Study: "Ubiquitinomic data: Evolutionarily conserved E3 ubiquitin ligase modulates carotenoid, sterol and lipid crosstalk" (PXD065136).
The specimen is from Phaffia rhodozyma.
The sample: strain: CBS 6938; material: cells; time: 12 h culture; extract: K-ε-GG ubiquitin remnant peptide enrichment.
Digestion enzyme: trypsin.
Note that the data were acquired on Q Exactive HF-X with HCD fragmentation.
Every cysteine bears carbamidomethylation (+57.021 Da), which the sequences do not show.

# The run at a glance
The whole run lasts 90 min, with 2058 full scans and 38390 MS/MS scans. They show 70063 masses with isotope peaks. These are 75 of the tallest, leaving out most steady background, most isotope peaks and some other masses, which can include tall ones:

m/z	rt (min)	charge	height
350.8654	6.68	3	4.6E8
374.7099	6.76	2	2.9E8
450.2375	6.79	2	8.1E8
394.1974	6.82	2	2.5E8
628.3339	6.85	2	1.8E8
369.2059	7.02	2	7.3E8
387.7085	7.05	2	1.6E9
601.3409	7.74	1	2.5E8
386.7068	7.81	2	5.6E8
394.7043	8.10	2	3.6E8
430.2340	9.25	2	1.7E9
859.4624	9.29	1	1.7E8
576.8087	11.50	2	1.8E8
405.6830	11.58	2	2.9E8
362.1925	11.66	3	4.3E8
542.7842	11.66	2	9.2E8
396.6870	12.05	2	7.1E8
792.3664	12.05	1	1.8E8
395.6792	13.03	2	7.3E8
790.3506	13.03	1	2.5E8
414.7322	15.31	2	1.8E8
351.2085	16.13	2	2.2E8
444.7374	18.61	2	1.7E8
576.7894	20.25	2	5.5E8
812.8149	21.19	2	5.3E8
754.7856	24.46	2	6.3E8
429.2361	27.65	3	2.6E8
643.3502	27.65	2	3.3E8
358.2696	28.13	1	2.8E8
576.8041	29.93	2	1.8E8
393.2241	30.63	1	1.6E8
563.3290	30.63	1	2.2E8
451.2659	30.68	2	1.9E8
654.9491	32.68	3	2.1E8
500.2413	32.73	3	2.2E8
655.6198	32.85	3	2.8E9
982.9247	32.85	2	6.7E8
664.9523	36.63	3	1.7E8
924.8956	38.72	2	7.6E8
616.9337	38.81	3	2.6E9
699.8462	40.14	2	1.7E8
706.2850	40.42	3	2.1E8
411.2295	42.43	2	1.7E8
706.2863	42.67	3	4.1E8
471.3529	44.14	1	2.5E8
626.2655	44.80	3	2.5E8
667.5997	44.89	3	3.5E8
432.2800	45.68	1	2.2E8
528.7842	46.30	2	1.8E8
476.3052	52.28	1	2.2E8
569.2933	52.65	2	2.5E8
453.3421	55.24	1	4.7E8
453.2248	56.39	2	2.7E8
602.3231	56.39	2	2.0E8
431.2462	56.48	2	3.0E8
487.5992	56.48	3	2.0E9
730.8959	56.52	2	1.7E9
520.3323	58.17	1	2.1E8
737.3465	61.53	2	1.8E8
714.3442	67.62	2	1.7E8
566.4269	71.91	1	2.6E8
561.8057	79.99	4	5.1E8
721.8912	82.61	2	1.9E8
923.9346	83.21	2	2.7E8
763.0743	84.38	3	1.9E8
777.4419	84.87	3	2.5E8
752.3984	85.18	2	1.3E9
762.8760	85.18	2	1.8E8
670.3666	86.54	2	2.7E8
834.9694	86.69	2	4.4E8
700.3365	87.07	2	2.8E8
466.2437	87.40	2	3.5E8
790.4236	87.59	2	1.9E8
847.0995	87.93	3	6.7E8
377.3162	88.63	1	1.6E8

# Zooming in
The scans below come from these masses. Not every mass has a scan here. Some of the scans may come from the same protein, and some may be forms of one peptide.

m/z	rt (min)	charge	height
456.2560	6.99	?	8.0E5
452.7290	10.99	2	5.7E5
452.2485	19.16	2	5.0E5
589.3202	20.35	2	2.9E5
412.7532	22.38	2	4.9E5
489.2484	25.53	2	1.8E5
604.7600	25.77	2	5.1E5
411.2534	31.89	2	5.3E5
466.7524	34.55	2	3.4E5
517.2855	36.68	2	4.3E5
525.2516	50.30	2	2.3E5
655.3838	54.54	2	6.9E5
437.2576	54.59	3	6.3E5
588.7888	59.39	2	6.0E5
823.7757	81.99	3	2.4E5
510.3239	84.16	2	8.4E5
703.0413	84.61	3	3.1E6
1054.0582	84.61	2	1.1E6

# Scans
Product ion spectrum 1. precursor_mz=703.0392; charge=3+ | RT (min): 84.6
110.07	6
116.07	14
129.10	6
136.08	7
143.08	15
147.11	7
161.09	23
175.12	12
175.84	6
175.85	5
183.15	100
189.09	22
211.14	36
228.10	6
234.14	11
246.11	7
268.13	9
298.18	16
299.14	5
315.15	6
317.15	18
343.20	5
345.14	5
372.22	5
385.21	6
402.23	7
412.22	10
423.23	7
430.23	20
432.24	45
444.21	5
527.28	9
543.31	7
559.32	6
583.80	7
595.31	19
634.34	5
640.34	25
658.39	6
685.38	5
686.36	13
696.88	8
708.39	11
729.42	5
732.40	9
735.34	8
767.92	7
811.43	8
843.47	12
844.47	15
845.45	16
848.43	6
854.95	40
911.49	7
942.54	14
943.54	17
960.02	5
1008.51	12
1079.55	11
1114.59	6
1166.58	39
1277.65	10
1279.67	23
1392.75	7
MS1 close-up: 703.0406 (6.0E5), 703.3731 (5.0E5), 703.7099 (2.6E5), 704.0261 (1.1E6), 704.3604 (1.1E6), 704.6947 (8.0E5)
Call: STPISSAALISAYHLYPTSK
Confidence in the match: 99%
From: Coatomer subunit gamma (A0A0F7SHC2, Phaffia rhodozyma)
Fragment assignments:
mz,ion
183.15,internal PI-CO
432.24,y4
854.95,y16++
1166.58,y10
211.14,internal PI
640.34,y11++
161.09,a2
1279.67,y11
189.09,b2
595.31,y5
317.15,internal SSAA
845.45,y7
298.18,internal PIS
143.08,internal AA
1008.51,y8
1079.55,y9
234.14,y2
708.39,y6
268.13,b3-H2O
732.40,y13++
527.28,internal PISSAA
696.88,y12++
811.43,y15++
1392.75,y12
911.49,y17++
246.11,internal SSA
583.80,y10++
767.92,y14++
136.08,Y immonium
147.11,y1
423.23,y7++
110.07,H immonium
228.10,internal SSA-H2O
385.21,internal PISS
129.10,y1-H2O
343.20,internal SAAL
960.02,y18++

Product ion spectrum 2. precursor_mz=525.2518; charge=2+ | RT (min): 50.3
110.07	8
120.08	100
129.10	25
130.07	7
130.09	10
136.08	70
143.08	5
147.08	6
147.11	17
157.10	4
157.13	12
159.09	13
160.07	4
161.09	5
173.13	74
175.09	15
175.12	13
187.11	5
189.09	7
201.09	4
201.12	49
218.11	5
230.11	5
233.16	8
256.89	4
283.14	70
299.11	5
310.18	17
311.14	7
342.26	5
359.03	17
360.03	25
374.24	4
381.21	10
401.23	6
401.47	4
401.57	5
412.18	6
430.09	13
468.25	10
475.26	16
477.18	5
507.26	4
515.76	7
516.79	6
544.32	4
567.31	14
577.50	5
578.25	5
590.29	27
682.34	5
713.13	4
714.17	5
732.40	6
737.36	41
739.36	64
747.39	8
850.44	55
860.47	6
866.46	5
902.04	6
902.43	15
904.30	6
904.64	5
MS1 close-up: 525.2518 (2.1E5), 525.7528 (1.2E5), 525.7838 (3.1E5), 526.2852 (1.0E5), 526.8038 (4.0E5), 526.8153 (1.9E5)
Call: FYGDVSAYK
Confidence in the match: 99%
From: Translational regulator gcn20-like abc transporter (A0A0F7SGL3, Phaffia rhodozyma)
Fragment assignments:
mz,ion
120.08,F immonium
136.08,Y immonium
283.14,a2
739.36,y7
129.10,y1-H2O
310.18,y2
147.11,y1
902.43,y8
567.31,y5
468.25,y4
130.09,y1-NH3
381.21,y3
311.14,b2
682.34,y6
187.11,internal VS

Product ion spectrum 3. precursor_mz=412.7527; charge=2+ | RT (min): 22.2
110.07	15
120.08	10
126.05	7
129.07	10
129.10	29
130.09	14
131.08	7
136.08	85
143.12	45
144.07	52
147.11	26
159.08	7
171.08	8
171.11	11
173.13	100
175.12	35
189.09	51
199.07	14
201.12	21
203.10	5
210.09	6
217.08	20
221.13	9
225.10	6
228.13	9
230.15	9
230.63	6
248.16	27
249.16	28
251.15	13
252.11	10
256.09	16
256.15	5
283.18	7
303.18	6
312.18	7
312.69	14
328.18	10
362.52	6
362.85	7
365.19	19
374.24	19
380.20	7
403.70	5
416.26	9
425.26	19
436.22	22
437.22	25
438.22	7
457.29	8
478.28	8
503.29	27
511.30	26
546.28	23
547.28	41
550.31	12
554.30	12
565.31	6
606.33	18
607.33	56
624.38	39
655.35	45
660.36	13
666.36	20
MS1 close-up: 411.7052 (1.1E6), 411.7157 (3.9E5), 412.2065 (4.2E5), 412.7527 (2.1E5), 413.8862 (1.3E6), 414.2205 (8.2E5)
Call: SIIHNLK
Confidence in the match: 80%
Next best: anything else, probability 20%
From: Transcriptional regulator (paiB, A0A0F7SVT5, Phaffia rhodozyma), if the peptide is right
Fragment assignments:
mz,ion
173.13,a2
624.38,y5
129.10,y1-H2O
511.30,y4
147.11,y1
201.12,b2
365.19,internal IHN
374.24,y3
110.07,H immonium
130.09,y1-NH3
312.69,y5++
478.28,internal IIHN
565.31,b5
256.15,y4++

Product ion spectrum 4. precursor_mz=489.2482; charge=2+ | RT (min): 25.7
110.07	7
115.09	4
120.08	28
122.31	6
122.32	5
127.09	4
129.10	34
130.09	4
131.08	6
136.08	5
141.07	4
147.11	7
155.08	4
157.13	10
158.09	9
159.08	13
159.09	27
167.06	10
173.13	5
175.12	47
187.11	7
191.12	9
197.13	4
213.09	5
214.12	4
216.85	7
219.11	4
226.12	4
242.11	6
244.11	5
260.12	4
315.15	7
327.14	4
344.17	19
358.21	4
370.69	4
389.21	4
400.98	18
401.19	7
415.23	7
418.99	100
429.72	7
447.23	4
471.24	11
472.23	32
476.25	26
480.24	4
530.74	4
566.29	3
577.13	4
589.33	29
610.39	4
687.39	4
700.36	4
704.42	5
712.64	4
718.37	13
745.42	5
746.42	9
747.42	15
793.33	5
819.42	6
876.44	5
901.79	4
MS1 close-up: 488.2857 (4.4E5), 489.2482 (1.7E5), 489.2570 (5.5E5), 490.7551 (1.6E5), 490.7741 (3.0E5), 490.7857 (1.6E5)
Call: TGTELSVDR
Confidence in the match: 99%
From: Coatomer subunit gamma (A0A0F7SHC2, Phaffia rhodozyma)
Fragment assignments:
mz,ion
175.12,y1
589.33,y5
476.25,y4
159.08,b2
718.37,y6
158.09,y1-NH3
429.72,y8-H2O++
819.42,y7
131.08,a2
242.11,b3-H2O
876.44,y8
480.24,parent-H2O++
260.12,b3
700.36,y6-H2O
389.21,y3
141.07,b2-H2O

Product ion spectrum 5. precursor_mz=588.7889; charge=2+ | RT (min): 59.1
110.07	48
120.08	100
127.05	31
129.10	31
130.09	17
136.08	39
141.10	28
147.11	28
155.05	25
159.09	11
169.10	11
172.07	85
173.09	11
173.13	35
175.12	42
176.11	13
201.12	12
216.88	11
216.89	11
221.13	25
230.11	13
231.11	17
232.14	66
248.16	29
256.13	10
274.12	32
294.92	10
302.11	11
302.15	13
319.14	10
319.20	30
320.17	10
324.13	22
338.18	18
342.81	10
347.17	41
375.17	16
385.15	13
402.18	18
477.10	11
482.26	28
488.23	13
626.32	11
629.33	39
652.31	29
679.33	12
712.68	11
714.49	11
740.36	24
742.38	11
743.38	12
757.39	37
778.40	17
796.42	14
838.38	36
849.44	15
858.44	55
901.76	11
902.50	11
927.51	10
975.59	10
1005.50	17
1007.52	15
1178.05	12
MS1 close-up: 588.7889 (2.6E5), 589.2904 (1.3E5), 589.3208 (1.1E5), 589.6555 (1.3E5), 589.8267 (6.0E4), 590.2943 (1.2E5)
Call: GNFTQFYATK
Confidence in the match: 99%
From: Translational regulator gcn20-like abc transporter (A0A0F7SGL3, Phaffia rhodozyma)
Fragment assignments:
mz,ion
120.08,F immonium
172.07,b2
858.44,y7
136.08,Y immonium
629.33,y5
757.39,y6
129.10,y1-H2O
319.20,y3
248.16,y2
147.11,y1
482.26,y4
155.05,b2-NH3
740.36,y6-NH3
402.18,b4-H2O
130.09,y1-NH3
1005.50,y8
230.11,internal TQ
302.11,b3-NH3
173.09,internal AT
319.14,b3

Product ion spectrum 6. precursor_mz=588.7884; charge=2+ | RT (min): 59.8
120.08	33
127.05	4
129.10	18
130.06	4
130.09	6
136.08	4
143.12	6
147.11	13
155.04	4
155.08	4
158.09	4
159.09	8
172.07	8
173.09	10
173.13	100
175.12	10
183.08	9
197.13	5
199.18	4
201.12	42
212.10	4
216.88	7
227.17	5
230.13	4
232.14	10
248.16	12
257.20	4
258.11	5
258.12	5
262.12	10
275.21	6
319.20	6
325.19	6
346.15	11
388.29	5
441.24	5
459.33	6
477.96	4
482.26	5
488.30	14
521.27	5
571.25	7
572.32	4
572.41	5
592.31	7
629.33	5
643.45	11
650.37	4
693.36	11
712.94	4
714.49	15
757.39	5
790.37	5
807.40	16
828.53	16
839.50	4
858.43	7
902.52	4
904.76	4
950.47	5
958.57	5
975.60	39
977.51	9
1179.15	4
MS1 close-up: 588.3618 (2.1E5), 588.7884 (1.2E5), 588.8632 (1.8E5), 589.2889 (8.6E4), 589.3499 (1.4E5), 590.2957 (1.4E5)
The same precursor as scan 5. Shared peaks include scan 5's b2, y1, y2, y3, y4, y5, y6 and y7.
Call: GNFTQFYATK
Confidence in the match: 99%
From: Translational regulator gcn20-like abc transporter (A0A0F7SGL3, Phaffia rhodozyma)
Fragment assignments:
mz,ion
120.08,F immonium
129.10,y1-H2O
147.11,y1
248.16,y2
172.07,b2
858.43,y7
130.09,y1-NH3
319.20,y3
629.33,y5
482.26,y4
757.39,y6
155.04,b2-NH3
136.08,Y immonium
Probable second peptide in the scan: TVFNAALALKK, charge 2, m/z 588.36; its peaks: b2 201.12, y2 275.21, y3 388.29, y4 459.33, y5 572.41, y6 643.45, y7 714.49, y8 828.53, y9 975.60

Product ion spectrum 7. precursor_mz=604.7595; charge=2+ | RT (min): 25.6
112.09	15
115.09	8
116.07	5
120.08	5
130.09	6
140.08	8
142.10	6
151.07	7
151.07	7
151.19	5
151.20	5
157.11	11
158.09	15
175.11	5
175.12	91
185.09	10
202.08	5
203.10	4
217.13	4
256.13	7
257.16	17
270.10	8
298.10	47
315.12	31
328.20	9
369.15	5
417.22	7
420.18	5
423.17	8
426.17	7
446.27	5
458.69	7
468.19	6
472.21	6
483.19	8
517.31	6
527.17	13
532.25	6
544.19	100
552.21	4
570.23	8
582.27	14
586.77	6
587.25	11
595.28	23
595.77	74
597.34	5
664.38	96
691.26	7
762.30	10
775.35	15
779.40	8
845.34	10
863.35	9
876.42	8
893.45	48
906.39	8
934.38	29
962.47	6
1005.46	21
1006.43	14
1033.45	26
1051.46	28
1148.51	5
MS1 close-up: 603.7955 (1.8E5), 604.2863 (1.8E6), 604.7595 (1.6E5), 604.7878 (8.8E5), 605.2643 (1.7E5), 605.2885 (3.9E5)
Call: TTACGWDQNR
Confidence in the match: 99%
From: SUZ domain (A0A0F7SSH4, Phaffia rhodozyma)
Fragment assignments:
mz,ion
175.12,y1
775.35,y6
112.09,R-NH3 immonium
158.09,y1-NH3
157.11,y1-H2O
185.09,b2-H2O
417.22,y3
256.13,b3-H2O
532.25,y4
468.19,y7++
175.11,a2
203.10,b2

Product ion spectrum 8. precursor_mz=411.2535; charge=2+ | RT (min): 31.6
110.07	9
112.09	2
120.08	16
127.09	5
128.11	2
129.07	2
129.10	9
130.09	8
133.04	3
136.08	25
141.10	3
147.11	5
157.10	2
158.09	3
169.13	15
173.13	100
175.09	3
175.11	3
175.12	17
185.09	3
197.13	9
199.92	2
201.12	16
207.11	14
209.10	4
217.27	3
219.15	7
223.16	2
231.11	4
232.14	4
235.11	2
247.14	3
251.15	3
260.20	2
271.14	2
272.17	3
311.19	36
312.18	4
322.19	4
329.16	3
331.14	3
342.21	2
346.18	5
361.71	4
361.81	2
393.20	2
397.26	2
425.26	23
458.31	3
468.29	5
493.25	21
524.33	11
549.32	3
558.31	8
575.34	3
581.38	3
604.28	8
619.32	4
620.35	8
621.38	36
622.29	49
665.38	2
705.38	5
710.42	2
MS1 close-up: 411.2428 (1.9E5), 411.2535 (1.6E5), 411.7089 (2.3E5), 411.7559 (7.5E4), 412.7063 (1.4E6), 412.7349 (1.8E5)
Call: SIPVLHR
Confidence in the match: 98%
From: Transcriptional regulator (paiB, A0A0F7SVT5, Phaffia rhodozyma)
Fragment assignments:
mz,ion
173.13,a2
311.19,y5++
621.38,y5
425.26,y3
175.12,y1
201.12,b2
169.13,internal PV-CO
524.33,y4
197.13,internal PV
110.07,H immonium
312.18,y2
251.15,internal LH
158.09,y1-NH3
223.16,internal LH-CO
112.09,R-NH3 immonium

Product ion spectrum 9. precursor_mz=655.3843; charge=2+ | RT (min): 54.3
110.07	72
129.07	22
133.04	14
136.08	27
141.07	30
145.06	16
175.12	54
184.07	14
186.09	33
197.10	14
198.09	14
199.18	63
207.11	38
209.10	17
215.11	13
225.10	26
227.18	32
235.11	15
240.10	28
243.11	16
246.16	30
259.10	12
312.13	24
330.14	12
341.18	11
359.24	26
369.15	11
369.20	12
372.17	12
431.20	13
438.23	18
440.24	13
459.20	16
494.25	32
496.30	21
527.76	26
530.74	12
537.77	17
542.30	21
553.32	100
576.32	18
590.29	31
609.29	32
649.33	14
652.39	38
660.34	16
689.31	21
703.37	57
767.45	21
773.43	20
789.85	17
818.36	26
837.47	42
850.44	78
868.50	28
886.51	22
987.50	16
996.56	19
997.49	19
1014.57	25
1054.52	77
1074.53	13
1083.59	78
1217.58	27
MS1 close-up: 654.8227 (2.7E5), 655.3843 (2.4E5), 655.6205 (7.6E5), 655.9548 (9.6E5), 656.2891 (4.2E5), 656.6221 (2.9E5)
Call: ILSGATLTLAHGR
Confidence in the match: 99%
From: Translational regulator gcn20-like abc transporter (A0A0F7SGL3, Phaffia rhodozyma)
Fragment assignments:
mz,ion
553.32,y5
1083.59,y11
110.07,H immonium
199.18,a2
175.12,y1
227.18,b2
868.50,y8
542.30,y11++
767.45,y7
996.56,y10
215.11,y2-NH3
440.24,y4
369.20,y3
Probable second peptide in the scan: GGAGSGGGSCYGCGQVGHLAR, charge 3, m/z 655.62; its peaks: b3 186.09, b4 243.11, y2 246.16, b5 330.14, y3 359.24, y4 496.30, y6 652.39, y8 837.47, y10 1054.52, y11 1217.58

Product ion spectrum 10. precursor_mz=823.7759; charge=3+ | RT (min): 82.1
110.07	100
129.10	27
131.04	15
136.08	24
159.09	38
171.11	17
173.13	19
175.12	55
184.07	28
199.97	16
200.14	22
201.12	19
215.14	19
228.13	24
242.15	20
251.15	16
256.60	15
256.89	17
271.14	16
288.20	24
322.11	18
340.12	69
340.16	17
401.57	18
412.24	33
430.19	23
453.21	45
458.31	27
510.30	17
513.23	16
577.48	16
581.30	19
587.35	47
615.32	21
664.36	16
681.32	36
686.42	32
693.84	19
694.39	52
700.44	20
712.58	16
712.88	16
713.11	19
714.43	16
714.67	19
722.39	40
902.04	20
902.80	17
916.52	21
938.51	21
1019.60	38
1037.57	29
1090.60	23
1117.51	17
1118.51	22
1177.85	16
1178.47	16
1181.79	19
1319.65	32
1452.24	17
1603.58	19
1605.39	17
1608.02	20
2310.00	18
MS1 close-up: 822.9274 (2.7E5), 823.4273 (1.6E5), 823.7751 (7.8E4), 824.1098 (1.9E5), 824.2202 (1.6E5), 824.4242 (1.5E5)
Call: LQTTHIPFVLNDSSSEK[+114.0429]GILR
Confidence in the match: 99%
From: Transcriptional regulator (paiB, A0A0F7SVT5, Phaffia rhodozyma)
Fragment assignments:
mz,ion
110.07,H immonium
175.12,y1
694.39,b6
1319.65,y11
1037.57,b9
458.31,y4
288.20,y2
916.52,y7
938.51,b8
242.15,b2
700.44,y5
581.30,b5
340.16,internal TTH

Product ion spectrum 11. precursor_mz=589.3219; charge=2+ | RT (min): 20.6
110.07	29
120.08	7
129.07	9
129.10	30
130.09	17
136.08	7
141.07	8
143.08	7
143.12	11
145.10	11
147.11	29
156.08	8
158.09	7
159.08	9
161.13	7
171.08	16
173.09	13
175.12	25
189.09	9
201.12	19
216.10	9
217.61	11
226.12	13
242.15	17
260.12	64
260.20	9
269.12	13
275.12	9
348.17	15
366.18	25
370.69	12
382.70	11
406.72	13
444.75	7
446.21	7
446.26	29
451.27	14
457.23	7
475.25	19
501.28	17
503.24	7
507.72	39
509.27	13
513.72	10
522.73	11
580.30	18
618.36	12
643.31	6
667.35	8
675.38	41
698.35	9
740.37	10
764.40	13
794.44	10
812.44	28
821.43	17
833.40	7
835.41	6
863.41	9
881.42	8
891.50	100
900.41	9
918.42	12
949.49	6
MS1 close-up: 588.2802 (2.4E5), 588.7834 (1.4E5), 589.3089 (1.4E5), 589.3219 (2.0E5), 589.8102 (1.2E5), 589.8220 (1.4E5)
Call: ASQPTK[+114.0429]YIR
Confidence in the match: 99%
From: Coatomer subunit gamma (A0A0F7SHC2, Phaffia rhodozyma)
Fragment assignments:
mz,ion
891.50,y6
446.26,y6++
366.18,b4-H2O
175.12,y1
501.28,y7-H2O++
451.27,y3
269.12,b3-H2O
794.44,y5
159.08,b2
141.07,b2-H2O
136.08,Y immonium
158.09,y1-NH3

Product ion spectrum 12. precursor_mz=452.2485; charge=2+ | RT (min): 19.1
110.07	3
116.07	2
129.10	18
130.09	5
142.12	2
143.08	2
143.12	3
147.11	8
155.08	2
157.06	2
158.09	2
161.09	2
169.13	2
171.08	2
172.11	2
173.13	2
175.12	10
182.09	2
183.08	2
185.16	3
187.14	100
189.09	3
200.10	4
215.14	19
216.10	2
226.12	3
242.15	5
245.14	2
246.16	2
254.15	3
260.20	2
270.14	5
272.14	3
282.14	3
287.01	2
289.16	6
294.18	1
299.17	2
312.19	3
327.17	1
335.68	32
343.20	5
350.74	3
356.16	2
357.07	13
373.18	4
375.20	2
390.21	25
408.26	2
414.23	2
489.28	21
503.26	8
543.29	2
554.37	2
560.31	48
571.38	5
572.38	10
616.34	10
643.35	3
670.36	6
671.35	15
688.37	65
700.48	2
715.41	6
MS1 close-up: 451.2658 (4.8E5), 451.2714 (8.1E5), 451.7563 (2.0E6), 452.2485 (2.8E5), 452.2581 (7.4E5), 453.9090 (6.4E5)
Call: STVIQEAR
Confidence in the match: 90%
From: Coatomer subunit gamma (A0A0F7SHC2, Phaffia rhodozyma)
Fragment assignments:
mz,ion
175.12,y1
616.34,y5
503.26,y4
715.41,y6
270.14,b3-H2O
189.09,b2
246.16,y2
161.09,a2
375.20,y3
158.09,y1-NH3
171.08,b2-H2O
Probable second peptide in the scan: TLQAVTNR, charge 2, m/z 451.76; its peaks: b2 215.14, y2 289.16, b3 343.20, y3 390.21, b4 414.23, y4 489.28, y5 560.31, y6 688.37

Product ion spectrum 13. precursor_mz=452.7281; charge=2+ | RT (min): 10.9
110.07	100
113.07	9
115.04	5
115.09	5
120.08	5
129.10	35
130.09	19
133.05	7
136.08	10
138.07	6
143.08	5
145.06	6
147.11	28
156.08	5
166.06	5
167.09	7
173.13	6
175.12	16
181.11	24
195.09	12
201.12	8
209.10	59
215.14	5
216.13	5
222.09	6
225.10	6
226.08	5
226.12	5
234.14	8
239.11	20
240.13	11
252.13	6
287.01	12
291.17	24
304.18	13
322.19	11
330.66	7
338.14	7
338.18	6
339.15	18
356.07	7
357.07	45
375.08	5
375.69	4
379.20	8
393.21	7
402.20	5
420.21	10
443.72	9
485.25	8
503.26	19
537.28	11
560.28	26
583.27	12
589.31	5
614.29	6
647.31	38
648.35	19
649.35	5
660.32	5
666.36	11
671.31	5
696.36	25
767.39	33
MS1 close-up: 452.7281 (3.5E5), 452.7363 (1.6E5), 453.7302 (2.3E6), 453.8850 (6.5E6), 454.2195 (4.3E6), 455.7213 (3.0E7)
Call: HALYEGSK
Confidence in the match: 99%
From: Translational regulator gcn20-like abc transporter (A0A0F7SGL3, Phaffia rhodozyma)
Fragment assignments:
mz,ion
110.07,H immonium
209.10,b2
129.10,y1-H2O
767.39,y7
147.11,y1
696.36,y6
181.11,a2
291.17,y3
130.09,y1-NH3
304.18,b3-H2O
583.27,y5
322.19,b3
136.08,Y immonium
420.21,y4
443.72,parent-H2O++
485.25,b4
234.14,y2
614.29,b5
145.06,internal GS
402.20,y4-H2O
671.31,b6
216.13,y2-H2O
375.69,y7-NH3++

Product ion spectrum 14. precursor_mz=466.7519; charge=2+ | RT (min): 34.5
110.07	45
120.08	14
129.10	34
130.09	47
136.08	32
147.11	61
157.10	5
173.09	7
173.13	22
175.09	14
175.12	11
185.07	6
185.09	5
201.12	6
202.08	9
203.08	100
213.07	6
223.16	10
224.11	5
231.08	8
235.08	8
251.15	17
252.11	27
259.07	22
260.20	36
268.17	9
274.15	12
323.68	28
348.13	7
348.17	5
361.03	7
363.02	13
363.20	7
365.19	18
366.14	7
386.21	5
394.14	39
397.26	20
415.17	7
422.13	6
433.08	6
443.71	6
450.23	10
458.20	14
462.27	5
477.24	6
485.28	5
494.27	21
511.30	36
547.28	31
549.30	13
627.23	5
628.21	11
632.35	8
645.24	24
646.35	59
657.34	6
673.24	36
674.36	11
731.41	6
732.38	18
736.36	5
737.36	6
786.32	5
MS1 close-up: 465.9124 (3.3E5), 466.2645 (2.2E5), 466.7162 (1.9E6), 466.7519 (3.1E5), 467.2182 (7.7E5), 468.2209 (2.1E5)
Call: SNVFVPNR
Confidence in the match: 90%
From: SUZ domain (A0A0F7SSH4, Phaffia rhodozyma)
Fragment assignments:
mz,ion
547.28,b5
120.08,F immonium
175.12,y1
202.08,b2
632.35,y5
731.41,y6
386.21,y3
485.28,y4

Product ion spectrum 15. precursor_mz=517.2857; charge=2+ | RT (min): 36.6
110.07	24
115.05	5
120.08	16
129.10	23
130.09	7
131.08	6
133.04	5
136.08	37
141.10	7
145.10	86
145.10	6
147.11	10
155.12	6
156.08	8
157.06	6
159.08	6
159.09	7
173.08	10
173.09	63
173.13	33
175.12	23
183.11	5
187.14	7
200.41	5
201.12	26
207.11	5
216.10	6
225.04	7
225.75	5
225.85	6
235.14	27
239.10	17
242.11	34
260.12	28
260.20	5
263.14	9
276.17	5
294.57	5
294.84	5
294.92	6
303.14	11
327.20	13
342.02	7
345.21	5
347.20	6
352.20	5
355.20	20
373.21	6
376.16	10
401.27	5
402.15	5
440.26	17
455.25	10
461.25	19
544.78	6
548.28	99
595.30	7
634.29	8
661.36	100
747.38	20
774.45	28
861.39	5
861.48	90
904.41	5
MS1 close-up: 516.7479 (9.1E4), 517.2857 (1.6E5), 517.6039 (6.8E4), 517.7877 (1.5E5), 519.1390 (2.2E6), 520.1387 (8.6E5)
Call: TASLLSNATR
Confidence in the match: 99%
From: Vesicle transport protein, Use1 (A0A0F7SGU6, Phaffia rhodozyma)
Fragment assignments:
mz,ion
661.36,y6
548.28,y5
861.48,y8
145.10,a2
173.09,b2
242.11,b3-H2O
173.13,internal SL-CO
260.12,b3
774.45,y7
201.12,internal SL
175.12,y1
355.20,b4-H2O
461.25,y4
373.21,b4
159.08,internal AS
131.08,internal AS-CO
347.20,y3
276.17,y2
345.21,a4
183.11,internal SL-H2O

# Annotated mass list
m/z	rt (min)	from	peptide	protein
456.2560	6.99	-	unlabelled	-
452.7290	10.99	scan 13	HALYEGSK	Translational regulator gcn20-like abc transporter (A0A0F7SGL3)
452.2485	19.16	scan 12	STVIQEAR	Coatomer subunit gamma (A0A0F7SHC2)
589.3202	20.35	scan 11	ASQPTK[+114.0429]YIR	Coatomer subunit gamma (A0A0F7SHC2)
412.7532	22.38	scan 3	SIIHNLK (uncertain)	paiB, if the peptide is right
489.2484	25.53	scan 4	TGTELSVDR	Coatomer subunit gamma (A0A0F7SHC2)
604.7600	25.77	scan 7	TTACGWDQNR	SUZ domain (A0A0F7SSH4)
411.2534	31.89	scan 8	SIPVLHR	paiB
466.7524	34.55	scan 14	SNVFVPNR	SUZ domain (A0A0F7SSH4)
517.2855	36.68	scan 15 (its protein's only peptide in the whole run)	TASLLSNATR	Vesicle transport protein, Use1 (A0A0F7SGU6) (rests on one peptide)
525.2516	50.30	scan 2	FYGDVSAYK	Translational regulator gcn20-like abc transporter (A0A0F7SGL3)
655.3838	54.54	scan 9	ILSGATLTLAHGR	Translational regulator gcn20-like abc transporter (A0A0F7SGL3)
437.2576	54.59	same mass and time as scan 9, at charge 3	ILSGATLTLAHGR	Translational regulator gcn20-like abc transporter (A0A0F7SGL3)
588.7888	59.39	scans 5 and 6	GNFTQFYATK	Translational regulator gcn20-like abc transporter (A0A0F7SGL3)
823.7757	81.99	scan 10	LQTTHIPFVLNDSSSEK[+114.0429]GILR	paiB
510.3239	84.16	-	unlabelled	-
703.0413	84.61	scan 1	STPISSAALISAYHLYPTSK	Coatomer subunit gamma (A0A0F7SHC2)
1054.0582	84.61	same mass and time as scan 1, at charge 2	STPISSAALISAYHLYPTSK	Coatomer subunit gamma (A0A0F7SHC2)

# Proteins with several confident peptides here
- Scans 1, 4, 11 and 12: 4 peptides of Coatomer subunit gamma (A0A0F7SHC2, Phaffia rhodozyma). These scans cover residues 17-24, 145-164, 384-392 and 499-507 of its 926 residues.
- Scans 2, 5, 6, 9 and 13: 4 peptides of Translational regulator gcn20-like abc transporter (A0A0F7SGL3, Phaffia rhodozyma). These scans cover residues 145-152, 199-211, 418-427 and 698-706 of its 717 residues.
- Scans 7 and 14: 2 peptides of SUZ domain (A0A0F7SSH4, Phaffia rhodozyma). These scans cover residues 27-34 and 75-84 of its 270 residues.
- Scans 8 and 10: 2 peptides of Transcriptional regulator (paiB, A0A0F7SVT5, Phaffia rhodozyma). These scans cover residues 12-18 and 40-60 of its 249 residues. Scan 3 may belong here too.